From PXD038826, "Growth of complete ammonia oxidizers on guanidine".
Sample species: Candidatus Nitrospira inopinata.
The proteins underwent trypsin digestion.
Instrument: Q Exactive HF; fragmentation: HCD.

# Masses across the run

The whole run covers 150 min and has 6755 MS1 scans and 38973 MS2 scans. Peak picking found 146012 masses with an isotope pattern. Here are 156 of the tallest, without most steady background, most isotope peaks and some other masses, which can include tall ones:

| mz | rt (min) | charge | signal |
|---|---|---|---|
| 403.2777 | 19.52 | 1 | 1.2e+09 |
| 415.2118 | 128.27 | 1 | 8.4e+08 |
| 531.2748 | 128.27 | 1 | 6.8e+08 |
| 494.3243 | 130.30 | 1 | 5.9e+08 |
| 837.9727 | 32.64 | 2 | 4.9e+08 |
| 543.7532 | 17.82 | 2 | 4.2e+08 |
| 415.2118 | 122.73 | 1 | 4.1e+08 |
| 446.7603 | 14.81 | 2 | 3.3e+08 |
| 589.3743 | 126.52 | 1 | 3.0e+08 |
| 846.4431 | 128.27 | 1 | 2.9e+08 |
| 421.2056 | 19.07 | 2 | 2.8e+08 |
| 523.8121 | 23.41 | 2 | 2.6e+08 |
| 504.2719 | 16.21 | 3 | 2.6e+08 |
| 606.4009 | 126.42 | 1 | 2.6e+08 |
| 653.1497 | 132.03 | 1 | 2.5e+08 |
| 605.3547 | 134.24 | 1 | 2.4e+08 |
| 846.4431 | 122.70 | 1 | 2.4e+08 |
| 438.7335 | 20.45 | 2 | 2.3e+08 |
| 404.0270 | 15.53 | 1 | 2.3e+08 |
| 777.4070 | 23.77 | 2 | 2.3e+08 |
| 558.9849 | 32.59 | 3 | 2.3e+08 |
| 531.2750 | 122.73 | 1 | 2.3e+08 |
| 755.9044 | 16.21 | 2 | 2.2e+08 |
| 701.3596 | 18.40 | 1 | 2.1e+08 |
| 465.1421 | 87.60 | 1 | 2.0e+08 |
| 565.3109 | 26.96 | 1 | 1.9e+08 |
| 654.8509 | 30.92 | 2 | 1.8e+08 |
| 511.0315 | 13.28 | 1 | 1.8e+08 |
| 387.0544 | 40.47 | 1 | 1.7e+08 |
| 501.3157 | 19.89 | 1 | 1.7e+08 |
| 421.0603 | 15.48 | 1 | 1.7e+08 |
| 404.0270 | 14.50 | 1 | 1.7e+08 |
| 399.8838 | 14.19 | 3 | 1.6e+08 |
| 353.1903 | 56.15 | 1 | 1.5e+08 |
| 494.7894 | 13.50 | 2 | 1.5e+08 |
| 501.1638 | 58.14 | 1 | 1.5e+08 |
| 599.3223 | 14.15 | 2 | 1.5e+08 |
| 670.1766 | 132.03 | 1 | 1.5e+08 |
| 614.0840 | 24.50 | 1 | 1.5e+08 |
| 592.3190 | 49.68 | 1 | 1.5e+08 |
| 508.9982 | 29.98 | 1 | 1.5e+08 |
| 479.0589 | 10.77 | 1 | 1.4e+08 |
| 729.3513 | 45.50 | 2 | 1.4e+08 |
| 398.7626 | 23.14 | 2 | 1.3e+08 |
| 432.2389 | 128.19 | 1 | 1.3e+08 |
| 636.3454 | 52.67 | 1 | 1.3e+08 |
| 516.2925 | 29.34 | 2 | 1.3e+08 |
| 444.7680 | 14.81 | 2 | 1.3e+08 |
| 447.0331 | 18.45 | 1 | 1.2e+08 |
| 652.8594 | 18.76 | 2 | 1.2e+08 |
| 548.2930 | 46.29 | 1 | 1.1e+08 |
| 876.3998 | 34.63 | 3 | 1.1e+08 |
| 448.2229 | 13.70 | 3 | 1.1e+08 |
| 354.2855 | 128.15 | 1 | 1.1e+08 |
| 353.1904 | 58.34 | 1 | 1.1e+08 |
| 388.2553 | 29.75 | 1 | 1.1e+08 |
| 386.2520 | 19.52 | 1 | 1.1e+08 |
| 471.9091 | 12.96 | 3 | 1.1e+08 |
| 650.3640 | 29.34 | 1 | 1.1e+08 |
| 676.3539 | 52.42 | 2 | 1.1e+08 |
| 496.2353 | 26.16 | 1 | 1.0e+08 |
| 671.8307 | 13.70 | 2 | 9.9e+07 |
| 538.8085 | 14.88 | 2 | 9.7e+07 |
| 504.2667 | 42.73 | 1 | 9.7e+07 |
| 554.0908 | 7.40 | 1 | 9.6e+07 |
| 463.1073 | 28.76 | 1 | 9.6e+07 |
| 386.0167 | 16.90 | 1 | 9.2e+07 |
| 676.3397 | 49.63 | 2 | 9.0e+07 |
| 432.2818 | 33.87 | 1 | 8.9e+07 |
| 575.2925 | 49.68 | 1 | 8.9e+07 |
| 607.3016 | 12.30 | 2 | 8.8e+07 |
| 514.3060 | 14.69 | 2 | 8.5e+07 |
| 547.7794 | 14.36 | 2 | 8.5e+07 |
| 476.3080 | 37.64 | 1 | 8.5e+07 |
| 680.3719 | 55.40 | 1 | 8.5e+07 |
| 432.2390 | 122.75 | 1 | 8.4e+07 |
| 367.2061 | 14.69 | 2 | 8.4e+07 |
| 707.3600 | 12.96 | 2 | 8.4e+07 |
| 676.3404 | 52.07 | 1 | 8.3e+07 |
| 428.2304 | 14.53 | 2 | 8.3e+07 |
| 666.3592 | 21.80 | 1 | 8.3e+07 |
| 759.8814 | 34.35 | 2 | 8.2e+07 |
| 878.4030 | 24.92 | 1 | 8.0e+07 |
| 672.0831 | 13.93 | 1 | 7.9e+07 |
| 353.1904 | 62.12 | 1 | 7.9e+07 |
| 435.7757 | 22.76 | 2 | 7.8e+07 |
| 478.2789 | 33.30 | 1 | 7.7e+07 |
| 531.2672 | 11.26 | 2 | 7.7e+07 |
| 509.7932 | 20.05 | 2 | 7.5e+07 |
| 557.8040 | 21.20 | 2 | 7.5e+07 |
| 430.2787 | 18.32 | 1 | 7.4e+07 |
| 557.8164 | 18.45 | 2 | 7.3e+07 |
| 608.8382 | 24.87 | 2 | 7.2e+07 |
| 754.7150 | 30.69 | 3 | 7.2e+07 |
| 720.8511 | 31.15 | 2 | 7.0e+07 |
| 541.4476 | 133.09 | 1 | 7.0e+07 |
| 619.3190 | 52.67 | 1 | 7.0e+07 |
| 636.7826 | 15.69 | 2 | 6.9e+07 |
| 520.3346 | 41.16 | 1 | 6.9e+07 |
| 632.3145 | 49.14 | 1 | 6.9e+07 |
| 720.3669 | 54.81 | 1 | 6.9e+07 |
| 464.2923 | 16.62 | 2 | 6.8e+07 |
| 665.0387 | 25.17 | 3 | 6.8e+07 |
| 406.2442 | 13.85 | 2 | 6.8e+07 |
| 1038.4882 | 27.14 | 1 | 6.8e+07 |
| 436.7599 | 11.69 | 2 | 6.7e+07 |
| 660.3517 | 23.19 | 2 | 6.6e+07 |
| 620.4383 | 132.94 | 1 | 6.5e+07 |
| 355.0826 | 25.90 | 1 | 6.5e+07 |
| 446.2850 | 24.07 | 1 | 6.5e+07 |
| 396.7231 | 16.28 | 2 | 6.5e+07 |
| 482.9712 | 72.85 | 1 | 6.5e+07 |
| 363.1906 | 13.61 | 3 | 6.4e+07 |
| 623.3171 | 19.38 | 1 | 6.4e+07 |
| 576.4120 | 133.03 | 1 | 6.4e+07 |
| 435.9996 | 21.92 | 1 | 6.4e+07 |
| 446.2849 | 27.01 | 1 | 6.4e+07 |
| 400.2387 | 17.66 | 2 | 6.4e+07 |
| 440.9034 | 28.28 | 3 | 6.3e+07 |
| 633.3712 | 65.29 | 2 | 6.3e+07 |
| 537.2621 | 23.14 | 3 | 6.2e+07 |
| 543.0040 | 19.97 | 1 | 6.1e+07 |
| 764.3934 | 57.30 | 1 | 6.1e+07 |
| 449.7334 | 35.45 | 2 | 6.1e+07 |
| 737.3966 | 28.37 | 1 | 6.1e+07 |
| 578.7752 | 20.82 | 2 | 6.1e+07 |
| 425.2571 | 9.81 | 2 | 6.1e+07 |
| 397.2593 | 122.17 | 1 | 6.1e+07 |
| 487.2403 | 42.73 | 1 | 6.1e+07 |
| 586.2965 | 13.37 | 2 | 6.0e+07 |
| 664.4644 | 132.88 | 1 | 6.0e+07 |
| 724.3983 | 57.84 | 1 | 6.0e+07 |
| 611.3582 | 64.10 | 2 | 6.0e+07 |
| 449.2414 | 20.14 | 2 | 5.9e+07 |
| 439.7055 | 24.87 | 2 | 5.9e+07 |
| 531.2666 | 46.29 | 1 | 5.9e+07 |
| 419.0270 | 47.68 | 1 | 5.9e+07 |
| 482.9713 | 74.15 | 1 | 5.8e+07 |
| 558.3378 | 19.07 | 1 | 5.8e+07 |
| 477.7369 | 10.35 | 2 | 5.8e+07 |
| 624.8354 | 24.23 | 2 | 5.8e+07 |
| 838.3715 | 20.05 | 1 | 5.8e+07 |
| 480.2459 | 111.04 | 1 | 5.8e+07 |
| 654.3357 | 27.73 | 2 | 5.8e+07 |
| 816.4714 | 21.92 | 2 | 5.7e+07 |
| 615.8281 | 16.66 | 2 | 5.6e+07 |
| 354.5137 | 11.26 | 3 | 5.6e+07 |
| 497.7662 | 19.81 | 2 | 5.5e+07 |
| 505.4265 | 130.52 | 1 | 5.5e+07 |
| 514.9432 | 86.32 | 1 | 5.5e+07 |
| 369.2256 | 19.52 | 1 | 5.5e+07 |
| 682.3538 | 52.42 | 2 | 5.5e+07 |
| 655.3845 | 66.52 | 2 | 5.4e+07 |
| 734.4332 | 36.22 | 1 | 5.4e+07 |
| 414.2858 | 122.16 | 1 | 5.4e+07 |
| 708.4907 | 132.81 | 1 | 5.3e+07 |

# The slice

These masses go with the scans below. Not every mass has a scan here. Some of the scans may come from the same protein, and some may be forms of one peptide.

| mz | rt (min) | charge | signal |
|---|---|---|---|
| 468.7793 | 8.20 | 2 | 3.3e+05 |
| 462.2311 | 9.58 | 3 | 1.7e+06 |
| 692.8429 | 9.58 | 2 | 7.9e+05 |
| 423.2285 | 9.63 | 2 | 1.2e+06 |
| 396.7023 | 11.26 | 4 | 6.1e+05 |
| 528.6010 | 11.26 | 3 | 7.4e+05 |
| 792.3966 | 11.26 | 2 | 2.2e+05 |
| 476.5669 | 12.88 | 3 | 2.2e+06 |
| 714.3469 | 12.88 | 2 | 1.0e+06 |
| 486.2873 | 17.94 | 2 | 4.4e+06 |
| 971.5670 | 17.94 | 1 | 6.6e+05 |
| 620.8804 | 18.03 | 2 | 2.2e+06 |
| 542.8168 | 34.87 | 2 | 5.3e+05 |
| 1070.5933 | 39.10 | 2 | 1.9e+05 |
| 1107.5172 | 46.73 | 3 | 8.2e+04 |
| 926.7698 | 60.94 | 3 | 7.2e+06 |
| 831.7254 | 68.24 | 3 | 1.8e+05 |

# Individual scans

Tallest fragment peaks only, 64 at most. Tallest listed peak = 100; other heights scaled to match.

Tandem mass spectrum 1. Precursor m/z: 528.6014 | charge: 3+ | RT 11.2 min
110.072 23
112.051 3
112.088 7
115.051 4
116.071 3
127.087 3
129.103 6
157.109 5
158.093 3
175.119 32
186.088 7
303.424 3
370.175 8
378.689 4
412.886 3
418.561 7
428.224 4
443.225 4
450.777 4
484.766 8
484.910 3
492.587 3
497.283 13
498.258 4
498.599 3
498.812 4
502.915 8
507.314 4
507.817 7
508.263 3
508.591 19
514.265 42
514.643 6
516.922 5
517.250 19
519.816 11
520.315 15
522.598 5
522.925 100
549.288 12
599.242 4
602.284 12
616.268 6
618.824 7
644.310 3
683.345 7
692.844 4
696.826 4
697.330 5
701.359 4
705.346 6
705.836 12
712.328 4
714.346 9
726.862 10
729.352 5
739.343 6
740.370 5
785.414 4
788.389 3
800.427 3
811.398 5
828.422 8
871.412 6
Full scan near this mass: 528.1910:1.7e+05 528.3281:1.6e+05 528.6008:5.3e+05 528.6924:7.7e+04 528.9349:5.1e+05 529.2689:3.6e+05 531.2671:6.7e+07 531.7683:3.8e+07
Peak annotations:
p-NH3^3: 522.925
y1: 175.119
imm(H): 110.072
y8^2: 549.288
y4-NH3: 602.284
y11-NH3^2: 726.862
b7: 828.422
y7^2: 484.766
y5-NH3^2: 370.175
y9-NH3^2: 618.824
y10-NH3^2: 683.345
imm(R-NH3): 112.088
y9^3: 418.561
b11^2: 705.346
y5-NH3: 739.343
b5: 616.268
p-H2O^3: 522.598
b11-NH3^2 M+1: 697.330
b7-NH3: 811.398
b6: 729.352
y1-H2O: 157.109
b1: 115.051
y5^2: 378.689
b11-NH3^2: 696.826
b6-NH3: 712.328
y6^2: 428.224
b5-NH3: 599.242
a6: 701.359
a7: 800.427
y1-NH3: 158.093
Top hit: [+43.0058]-ASEREIVHC[+57.0215]QRR (0.85)

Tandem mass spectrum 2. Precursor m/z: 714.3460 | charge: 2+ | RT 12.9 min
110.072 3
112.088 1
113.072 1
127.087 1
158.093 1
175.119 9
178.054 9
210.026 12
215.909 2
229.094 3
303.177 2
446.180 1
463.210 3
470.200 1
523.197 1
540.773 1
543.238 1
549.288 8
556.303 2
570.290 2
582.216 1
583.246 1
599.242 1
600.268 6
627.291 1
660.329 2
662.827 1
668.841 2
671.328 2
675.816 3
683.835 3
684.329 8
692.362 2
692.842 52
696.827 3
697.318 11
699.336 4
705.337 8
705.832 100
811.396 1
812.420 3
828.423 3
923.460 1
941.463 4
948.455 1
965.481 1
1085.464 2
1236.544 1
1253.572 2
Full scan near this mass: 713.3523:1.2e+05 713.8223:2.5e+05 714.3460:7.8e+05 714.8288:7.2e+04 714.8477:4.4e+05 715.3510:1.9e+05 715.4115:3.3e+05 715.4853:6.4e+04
Relative to scan 1, the neutral mass is about 156.10 Da lighter. Recurring here: scan 1's b7 and y1. Shifted by that mass, divided by the ion's charge: scan 1's b11^2 to 627.291 (b10^2 here).
Peak annotations:
p-NH3^2: 705.832
y1: 175.119
p-H2O^2: 705.337
y8^2: 549.288
y4: 600.268
y5: 699.336
y7: 941.463
y6: 812.420
b7: 828.423
imm(H): 110.072
y3: 463.210
y2: 303.177
b10: 1253.572
b8-NH3: 948.455
y4-NH3: 583.246
y3-NH3: 446.180
b5-NH3: 599.242
b8: 965.481
y8-NH3^2: 540.773
y7-H2O: 923.460
imm(R-NH3): 112.088
b7-NH3: 811.396
b10^2: 627.291
b4-NH3: 470.200
b10-NH3: 1236.544
y1-NH3: 158.093
Top hit: [+43.0058]-ASEREIVHC[+57.0215]QR (0.80)

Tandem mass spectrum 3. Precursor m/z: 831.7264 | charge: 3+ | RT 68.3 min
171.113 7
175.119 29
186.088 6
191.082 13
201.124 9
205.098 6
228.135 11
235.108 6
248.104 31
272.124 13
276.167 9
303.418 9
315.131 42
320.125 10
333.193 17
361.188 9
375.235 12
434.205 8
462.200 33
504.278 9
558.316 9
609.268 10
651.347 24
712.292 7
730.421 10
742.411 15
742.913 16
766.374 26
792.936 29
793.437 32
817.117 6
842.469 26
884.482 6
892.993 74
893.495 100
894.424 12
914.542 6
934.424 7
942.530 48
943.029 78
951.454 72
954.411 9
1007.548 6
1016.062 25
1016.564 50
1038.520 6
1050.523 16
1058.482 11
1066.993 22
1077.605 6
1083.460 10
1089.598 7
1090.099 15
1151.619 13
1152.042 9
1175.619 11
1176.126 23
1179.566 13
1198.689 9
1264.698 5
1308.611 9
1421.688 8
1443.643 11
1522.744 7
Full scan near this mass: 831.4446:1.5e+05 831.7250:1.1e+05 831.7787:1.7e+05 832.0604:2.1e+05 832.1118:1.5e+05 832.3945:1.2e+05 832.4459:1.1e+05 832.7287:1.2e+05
Peak annotations:
y8: 951.454
b2: 248.104
y1: 175.119
y6: 766.374
y5: 651.347
y19^2: 1066.993
a3: 333.193
y9: 1050.523
y10: 1179.566
b1: 191.082
y7: 894.424
y3: 375.235
b13: 1443.643
y19-NH3^2: 1058.482
internal-GIG: 228.135
b3: 361.188
y4: 504.278
y2: 276.167
y11: 1308.611
y21^2: 1152.042
y12: 1421.688
y13: 1522.744
y8-NH3: 934.424
Top hit: [+43.0058]-FGIGEATDHTLEEVGQDFEVTR (0.90)

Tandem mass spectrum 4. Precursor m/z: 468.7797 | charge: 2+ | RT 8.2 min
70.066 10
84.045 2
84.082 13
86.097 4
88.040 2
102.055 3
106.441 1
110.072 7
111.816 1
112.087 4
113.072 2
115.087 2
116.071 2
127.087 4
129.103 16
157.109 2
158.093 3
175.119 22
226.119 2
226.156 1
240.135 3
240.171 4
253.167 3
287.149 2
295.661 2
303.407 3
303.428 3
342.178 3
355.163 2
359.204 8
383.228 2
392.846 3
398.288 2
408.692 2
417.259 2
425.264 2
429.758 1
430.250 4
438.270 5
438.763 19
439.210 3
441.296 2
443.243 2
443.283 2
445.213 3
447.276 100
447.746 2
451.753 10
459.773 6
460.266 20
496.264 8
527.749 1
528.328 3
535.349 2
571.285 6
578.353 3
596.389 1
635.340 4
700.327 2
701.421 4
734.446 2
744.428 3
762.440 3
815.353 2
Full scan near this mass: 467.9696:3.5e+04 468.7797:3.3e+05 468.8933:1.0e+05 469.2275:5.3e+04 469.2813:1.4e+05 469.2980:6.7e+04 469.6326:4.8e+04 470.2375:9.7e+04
Peak annotations:
y1: 175.119
p-NH3^2: 460.266
imm(P): 70.066
y3: 359.204
y4: 496.264
imm(H): 110.072
p-H2O^2: 459.773
y5-NH3: 635.340
imm(L/I): 86.097
imm(R-NH3): 112.087
b4: 578.353
y3-NH3: 342.178
b6: 762.440
b6-H2O: 744.428
y1-NH3: 158.093
b3: 441.296
y1-H2O: 157.109
y6^2: 383.228
a6: 734.446
Top hit: K[+43.0058]LRHPSR (0.80); else [+43.0058]-KLRHPSR (0.05)

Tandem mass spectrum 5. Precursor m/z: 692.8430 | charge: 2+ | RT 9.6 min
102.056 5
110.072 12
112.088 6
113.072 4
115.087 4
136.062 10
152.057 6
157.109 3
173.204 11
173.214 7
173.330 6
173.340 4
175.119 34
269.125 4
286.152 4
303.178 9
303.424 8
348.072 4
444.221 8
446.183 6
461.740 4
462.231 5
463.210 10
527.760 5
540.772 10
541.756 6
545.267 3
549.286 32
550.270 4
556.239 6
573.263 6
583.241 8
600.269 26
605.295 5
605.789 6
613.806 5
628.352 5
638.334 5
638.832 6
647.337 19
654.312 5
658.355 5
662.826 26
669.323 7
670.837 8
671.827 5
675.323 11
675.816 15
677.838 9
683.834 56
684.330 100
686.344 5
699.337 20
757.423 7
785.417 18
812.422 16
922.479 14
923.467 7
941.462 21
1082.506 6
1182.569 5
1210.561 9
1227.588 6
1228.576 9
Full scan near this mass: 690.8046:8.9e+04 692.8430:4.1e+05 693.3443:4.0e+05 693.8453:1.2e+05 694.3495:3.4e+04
Peak annotations:
p-NH3^2: 684.330
p-H2O^2: 683.834
y1: 175.119
y8^2: 549.286
y4: 600.269
y7: 941.462
y5: 699.337
b7: 785.417
y6: 812.422
b8: 922.479
imm(H): 110.072
y3: 463.210
y8-NH3^2: 540.772
b10: 1210.561
y2: 303.178
b4: 444.221
y4-NH3: 583.241
b6-NH3: 669.323
a7: 757.423
b5: 573.263
y3-NH3: 446.183
b9^2: 541.756
b10^2: 605.789
b5-NH3: 556.239
imm(R-NH3): 112.088
b9: 1082.506
y7-H2O^2: 462.231
a10: 1182.569
y9^2: 613.806
b6: 686.344
y9-NH3^2: 605.295
a6: 658.355
imm(E): 102.056
b8^2: 461.740
y2-NH3: 286.152
y1-H2O: 157.109
a5: 545.267
Top hit: ASEREIVHC[+57.0215]QR (0.99)

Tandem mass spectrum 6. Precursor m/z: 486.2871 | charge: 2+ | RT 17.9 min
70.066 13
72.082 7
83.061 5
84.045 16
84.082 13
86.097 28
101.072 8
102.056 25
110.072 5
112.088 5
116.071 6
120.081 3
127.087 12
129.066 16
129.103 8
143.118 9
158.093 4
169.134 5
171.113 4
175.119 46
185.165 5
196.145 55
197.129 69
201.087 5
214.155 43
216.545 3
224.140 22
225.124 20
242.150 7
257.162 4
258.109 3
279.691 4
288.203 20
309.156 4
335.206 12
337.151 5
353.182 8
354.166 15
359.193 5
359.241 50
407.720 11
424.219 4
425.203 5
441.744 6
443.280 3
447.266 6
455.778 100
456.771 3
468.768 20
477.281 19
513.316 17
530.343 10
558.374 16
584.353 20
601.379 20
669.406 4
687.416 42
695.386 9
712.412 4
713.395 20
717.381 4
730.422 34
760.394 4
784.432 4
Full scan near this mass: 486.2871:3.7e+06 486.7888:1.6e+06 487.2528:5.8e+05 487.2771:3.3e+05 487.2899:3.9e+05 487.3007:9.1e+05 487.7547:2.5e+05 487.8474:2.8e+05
Peak annotations:
y3: 359.241
y1: 175.119
a2: 214.155
y6: 730.422
imm(L/I): 86.097
imm(E): 102.056
b2-H2O: 224.140
y5: 601.379
y2: 288.203
y6-NH3: 713.395
b2-NH3: 225.124
y5-NH3: 584.353
p-H2O^2: 477.281
y4-NH3: 513.316
imm(E-H2O): 84.045
b3-NH3: 354.166
y4: 530.343
b3-H2O: 353.182
a1: 101.072
b2: 242.150
b4-NH3: 425.203
internal-EA: 201.087
imm(R-NH3): 112.088
y1-NH3: 158.093
y6-H2O: 712.412
y4-NH3^2: 257.162
b4-H2O: 424.219
Top hit: QIEAK[+43.0058]ALR (0.90)

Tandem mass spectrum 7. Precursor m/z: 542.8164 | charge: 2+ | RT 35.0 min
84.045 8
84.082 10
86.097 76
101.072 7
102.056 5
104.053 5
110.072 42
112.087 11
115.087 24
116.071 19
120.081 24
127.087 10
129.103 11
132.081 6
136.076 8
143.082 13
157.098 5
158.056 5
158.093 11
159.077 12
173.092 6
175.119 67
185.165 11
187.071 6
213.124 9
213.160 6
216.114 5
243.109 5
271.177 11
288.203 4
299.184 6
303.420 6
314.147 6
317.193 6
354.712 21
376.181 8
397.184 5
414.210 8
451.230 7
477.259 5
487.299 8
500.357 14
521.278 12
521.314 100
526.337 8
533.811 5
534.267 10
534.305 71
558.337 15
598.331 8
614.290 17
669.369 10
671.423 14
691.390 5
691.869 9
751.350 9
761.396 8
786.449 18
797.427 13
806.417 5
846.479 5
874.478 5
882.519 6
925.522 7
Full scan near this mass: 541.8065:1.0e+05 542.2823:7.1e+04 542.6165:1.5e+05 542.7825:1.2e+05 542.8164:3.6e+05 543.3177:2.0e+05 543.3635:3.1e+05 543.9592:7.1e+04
Peak annotations:
imm(L/I): 86.097
p-NH3^2: 534.305
y1: 175.119
a1: 115.087
y7: 786.449
y5: 558.337
y6: 671.423
b7: 797.427
b1: 143.082
y2-NH3: 271.177
imm(R-NH3): 112.087
y1-NH3: 158.093
b6: 669.369
b5: 598.331
imm(Q-NH3): 84.045
y4: 487.299
b3: 414.210
imm(Q): 101.072
y8-NH3: 925.522
b2: 299.184
p-H2O^2: 533.811
b3-NH3: 397.184
y2: 288.203
Top hit: [+43.0058]-VRDLAAQIR (0.85)

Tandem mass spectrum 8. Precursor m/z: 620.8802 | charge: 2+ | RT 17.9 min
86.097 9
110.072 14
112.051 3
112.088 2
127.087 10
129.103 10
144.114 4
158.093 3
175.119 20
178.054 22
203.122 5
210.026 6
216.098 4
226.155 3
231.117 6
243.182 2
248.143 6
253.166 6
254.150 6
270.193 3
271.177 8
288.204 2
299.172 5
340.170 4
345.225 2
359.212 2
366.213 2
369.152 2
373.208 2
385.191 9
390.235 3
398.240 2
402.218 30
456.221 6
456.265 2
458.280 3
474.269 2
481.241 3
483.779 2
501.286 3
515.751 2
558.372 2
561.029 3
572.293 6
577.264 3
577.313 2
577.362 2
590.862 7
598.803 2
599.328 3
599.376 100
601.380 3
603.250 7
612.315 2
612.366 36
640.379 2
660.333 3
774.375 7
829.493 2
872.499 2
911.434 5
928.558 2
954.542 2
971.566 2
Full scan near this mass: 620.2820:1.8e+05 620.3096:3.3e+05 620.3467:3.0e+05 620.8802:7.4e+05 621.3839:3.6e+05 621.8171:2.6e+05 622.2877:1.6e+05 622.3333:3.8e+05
Peak annotations:
p-NH3^2: 612.366
y1: 175.119
imm(L/I): 86.097
y2-NH3: 271.177
b2-NH3: 253.166
b2: 270.193
y1-NH3: 158.093
y5: 601.380
imm(R-NH3): 112.088
b5: 640.379
y8: 971.566
y2: 288.204
y8-NH3: 954.542
Top hit: IRQIEAK[+43.0058]ALR (0.40)

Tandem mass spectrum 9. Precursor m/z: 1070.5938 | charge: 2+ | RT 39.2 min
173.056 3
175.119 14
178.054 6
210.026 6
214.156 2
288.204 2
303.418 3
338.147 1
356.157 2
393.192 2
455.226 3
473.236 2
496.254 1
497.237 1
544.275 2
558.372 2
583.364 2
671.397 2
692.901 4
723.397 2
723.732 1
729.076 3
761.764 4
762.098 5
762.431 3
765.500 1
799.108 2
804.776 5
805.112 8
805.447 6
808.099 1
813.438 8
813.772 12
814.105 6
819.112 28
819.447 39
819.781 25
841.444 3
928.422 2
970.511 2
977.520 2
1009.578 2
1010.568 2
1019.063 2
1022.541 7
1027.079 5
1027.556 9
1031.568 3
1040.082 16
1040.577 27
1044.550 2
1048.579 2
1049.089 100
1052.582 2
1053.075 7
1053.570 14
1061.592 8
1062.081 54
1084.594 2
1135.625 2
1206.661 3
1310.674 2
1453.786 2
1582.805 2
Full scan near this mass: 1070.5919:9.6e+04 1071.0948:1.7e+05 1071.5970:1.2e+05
Peak annotations:
p-NH3^2: 1062.081
y1: 175.119
b10-H2O: 1053.570
p-H2O^2: 1061.592
y13-NH3^2: 805.447
y11^2: 692.901
b9: 970.511
a2: 214.156
y8-NH3: 1052.582
y2: 288.204
b14: 1582.805
y4: 558.372
b13: 1453.786
b5-H2O: 496.254
b5-NH3: 497.237
Top hit: QINSALETLTPREEK[+43.0058]VLR (0.35)

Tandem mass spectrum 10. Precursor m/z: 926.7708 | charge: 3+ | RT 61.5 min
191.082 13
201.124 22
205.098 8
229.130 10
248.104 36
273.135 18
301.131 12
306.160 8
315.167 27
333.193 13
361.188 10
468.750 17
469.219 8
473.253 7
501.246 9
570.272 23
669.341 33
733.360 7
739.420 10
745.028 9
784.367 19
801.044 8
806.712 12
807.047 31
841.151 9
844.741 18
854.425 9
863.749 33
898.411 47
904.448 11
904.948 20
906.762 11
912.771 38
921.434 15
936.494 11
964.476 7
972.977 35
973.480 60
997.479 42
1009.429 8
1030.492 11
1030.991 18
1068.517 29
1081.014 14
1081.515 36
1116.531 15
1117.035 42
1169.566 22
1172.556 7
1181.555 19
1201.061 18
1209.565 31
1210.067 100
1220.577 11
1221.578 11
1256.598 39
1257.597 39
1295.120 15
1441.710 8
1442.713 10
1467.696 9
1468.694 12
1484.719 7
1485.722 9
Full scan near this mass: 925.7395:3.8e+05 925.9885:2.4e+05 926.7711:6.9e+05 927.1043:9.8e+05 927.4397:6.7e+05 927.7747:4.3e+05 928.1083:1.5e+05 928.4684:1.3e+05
Peak annotations:
y16^2 M+1: 973.480
y22-NH3^2: 1257.597
b2: 248.104
y16^2: 972.977
y21^3 M+1: 807.047
y21^2: 1209.565
y15^2 M+1: 904.948
y17^2 M+1: 1030.991
y21-NH3^2: 1201.061
y7^2: 468.750
y19^2: 1116.531
y18^2: 1081.014
a3: 333.193
b1: 191.082
y21^3: 806.712
y15^2: 904.448
y7: 936.494
y17^2: 1030.492
b3: 361.188
Top hit: [+43.0058]-FGIGEATDHTLEEVGQDFEVTRER (0.40)

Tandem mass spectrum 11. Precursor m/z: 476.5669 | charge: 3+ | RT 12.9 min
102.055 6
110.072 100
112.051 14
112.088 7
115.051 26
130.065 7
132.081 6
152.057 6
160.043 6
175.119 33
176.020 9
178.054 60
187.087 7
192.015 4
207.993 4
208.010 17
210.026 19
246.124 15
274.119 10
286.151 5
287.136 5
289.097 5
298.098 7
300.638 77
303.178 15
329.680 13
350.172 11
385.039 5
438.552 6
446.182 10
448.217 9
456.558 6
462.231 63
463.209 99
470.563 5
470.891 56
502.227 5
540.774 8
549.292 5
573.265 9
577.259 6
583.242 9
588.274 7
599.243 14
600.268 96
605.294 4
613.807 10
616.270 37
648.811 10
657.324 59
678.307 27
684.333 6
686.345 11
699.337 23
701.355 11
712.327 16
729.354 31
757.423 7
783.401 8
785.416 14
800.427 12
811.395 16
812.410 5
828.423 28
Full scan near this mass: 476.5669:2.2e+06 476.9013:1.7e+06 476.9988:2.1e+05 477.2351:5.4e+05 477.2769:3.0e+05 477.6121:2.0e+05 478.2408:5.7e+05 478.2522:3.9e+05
Compared with scan 5, this peptide measures about 43.01 Da heavier. Shared peaks include that scan's y1, y2, y3, y4, y5, y8^2 and y9^2. Moved by the same mass: scan 5's b5 to 616.270, b6 to 729.354, b7 to 828.423.
Peak annotations:
imm(H): 110.072
y3: 463.209
y4: 600.268
y4^2: 300.638
y7-H2O^2: 462.231
y10^2: 657.324
p-NH3^3: 470.891
b5: 616.270
y1: 175.119
b6: 729.354
b7: 828.423
b1: 115.051
y5: 699.337
b7-NH3: 811.395
b6-NH3: 712.327
y2: 303.178
b5-NH3: 599.243
a7: 800.427
y5^2: 350.172
a6: 701.355
y3-NH3: 446.182
y10-NH3^2: 648.811
y9^2: 613.807
y4-NH3: 583.242
y8-NH3^2: 540.774
internal-HC[+57.0215]: 298.098
a5: 588.274
imm(R-NH3): 112.088
y10^3: 438.552
imm(E): 102.055
y8^2: 549.292
internal-C[+57.0215]Q: 289.097
internal-SERE: 502.227
p-H2O^3: 470.563
y2-NH3: 286.151
y9-NH3^2: 605.294
Top hit: [+43.0058]-ASEREIVHC[+57.0215]QR (0.85)

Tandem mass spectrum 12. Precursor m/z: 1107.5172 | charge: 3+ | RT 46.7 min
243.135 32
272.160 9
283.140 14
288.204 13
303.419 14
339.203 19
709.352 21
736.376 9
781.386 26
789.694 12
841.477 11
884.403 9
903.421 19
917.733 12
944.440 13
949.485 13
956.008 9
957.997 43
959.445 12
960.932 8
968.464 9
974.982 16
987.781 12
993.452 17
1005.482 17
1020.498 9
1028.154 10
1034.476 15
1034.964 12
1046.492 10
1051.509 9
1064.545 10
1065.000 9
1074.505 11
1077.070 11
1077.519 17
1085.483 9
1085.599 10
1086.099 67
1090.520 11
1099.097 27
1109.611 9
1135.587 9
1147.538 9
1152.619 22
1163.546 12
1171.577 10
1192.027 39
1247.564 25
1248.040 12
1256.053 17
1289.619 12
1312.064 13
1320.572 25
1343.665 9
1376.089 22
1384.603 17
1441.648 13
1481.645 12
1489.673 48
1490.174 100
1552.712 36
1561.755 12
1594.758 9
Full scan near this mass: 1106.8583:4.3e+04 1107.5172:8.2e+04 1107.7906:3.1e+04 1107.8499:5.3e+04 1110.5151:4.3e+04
Peak annotations:
y24^2 M+1: 1490.174
y24^2: 1489.673
y19^2: 1192.027
b2: 243.135
y12^2: 781.386
y21^2: 1320.572
y22-NH3^2: 1376.089
y5: 709.352
y14^2: 903.421
internal-PIQ: 339.203
y20^2: 1256.053
y22^2: 1384.603
y24^3: 993.452
y16^2: 1034.476
y2: 288.204
y21-NH3^2: 1312.064
y12: 1561.755
y15^2: 960.932
Top hit: EIVPIQEQGEEFDEDQQPVERDYEELR selected as M+1 (0.90)

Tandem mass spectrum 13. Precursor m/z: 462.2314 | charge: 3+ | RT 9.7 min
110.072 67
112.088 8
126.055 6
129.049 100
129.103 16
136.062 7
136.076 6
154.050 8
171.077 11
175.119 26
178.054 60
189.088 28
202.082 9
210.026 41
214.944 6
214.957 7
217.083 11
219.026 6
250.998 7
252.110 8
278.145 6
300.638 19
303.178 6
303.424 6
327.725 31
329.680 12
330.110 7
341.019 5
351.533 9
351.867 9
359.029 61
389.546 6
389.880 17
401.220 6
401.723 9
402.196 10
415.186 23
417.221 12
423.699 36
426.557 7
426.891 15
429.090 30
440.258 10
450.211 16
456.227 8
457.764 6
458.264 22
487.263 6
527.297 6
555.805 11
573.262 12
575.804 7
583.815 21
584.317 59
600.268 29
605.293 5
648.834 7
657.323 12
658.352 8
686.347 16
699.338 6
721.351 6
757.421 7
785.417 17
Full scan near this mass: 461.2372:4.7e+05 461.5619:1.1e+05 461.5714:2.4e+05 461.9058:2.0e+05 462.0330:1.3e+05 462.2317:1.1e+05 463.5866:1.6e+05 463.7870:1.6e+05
Same neutral mass as scan 5, in a different charge state and at about the same time. The peaks in common include that scan's b5, b6, b7, y1, y2, y4 and y5.
Peak annotations:
imm(H): 110.072
y4: 600.268
y1: 175.119
y4^2: 300.638
b7: 785.417
b6: 686.347
y10^2: 657.323
b5: 573.262
imm(R-NH3): 112.088
a6: 658.352
p-H2O^3: 456.227
a7: 757.421
y2: 303.178
y5: 699.338
y9-NH3^2: 605.293
Top hit: ASEREIVHC[+57.0215]QR (0.99)

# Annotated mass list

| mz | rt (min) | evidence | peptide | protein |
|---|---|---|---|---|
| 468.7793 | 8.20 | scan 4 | K[+43.0058]LRHPSR (site uncertain) | rpoD |
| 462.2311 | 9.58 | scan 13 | ASEREIVHC[+57.0215]QR | rpoD |
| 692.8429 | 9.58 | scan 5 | ASEREIVHC[+57.0215]QR | rpoD |
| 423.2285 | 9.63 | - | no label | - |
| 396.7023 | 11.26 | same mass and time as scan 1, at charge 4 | [+43.0058]-ASEREIVHC[+57.0215]QRR | rpoD |
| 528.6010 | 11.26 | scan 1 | [+43.0058]-ASEREIVHC[+57.0215]QRR | rpoD |
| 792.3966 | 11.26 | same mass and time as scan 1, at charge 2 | [+43.0058]-ASEREIVHC[+57.0215]QRR | rpoD |
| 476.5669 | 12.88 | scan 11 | [+43.0058]-ASEREIVHC[+57.0215]QR | rpoD |
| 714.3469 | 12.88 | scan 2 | [+43.0058]-ASEREIVHC[+57.0215]QR (uncertain) | rpoD, if the peptide is right |
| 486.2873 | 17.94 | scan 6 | QIEAK[+43.0058]ALR | rpoD |
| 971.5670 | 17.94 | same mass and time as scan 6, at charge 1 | QIEAK[+43.0058]ALR | rpoD |
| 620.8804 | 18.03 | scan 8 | IRQIEAK[+43.0058]ALR (only a guess) | rpoD, if the peptide is right |
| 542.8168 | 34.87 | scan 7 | [+43.0058]-VRDLAAQIR | rpoD |
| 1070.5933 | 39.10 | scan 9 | QINSALETLTPREEK[+43.0058]VLR (only a guess) | rpoD, if the peptide is right |
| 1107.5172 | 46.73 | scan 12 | EIVPIQEQGEEFDEDQQPVERDYEELR selected as M+1 | rpoD |
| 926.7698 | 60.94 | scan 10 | [+43.0058]-FGIGEATDHTLEEVGQDFEVTRER (only a guess) | rpoD, if the peptide is right |
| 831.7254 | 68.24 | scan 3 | [+43.0058]-FGIGEATDHTLEEVGQDFEVTR | rpoD |

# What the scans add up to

- Scans 1, 3, 4, 5, 6, 7, 11, 12 and 13: 7 peptides of RNA polymerase sigma factor SigA (rpoD, A0A0S4KPI9, Candidatus Nitrospira). These scans cover residues 169-195, 264-284, 554-575 and 580-594 of its 605 residues. Scans 2, 8, 9 and 10 may belong here too.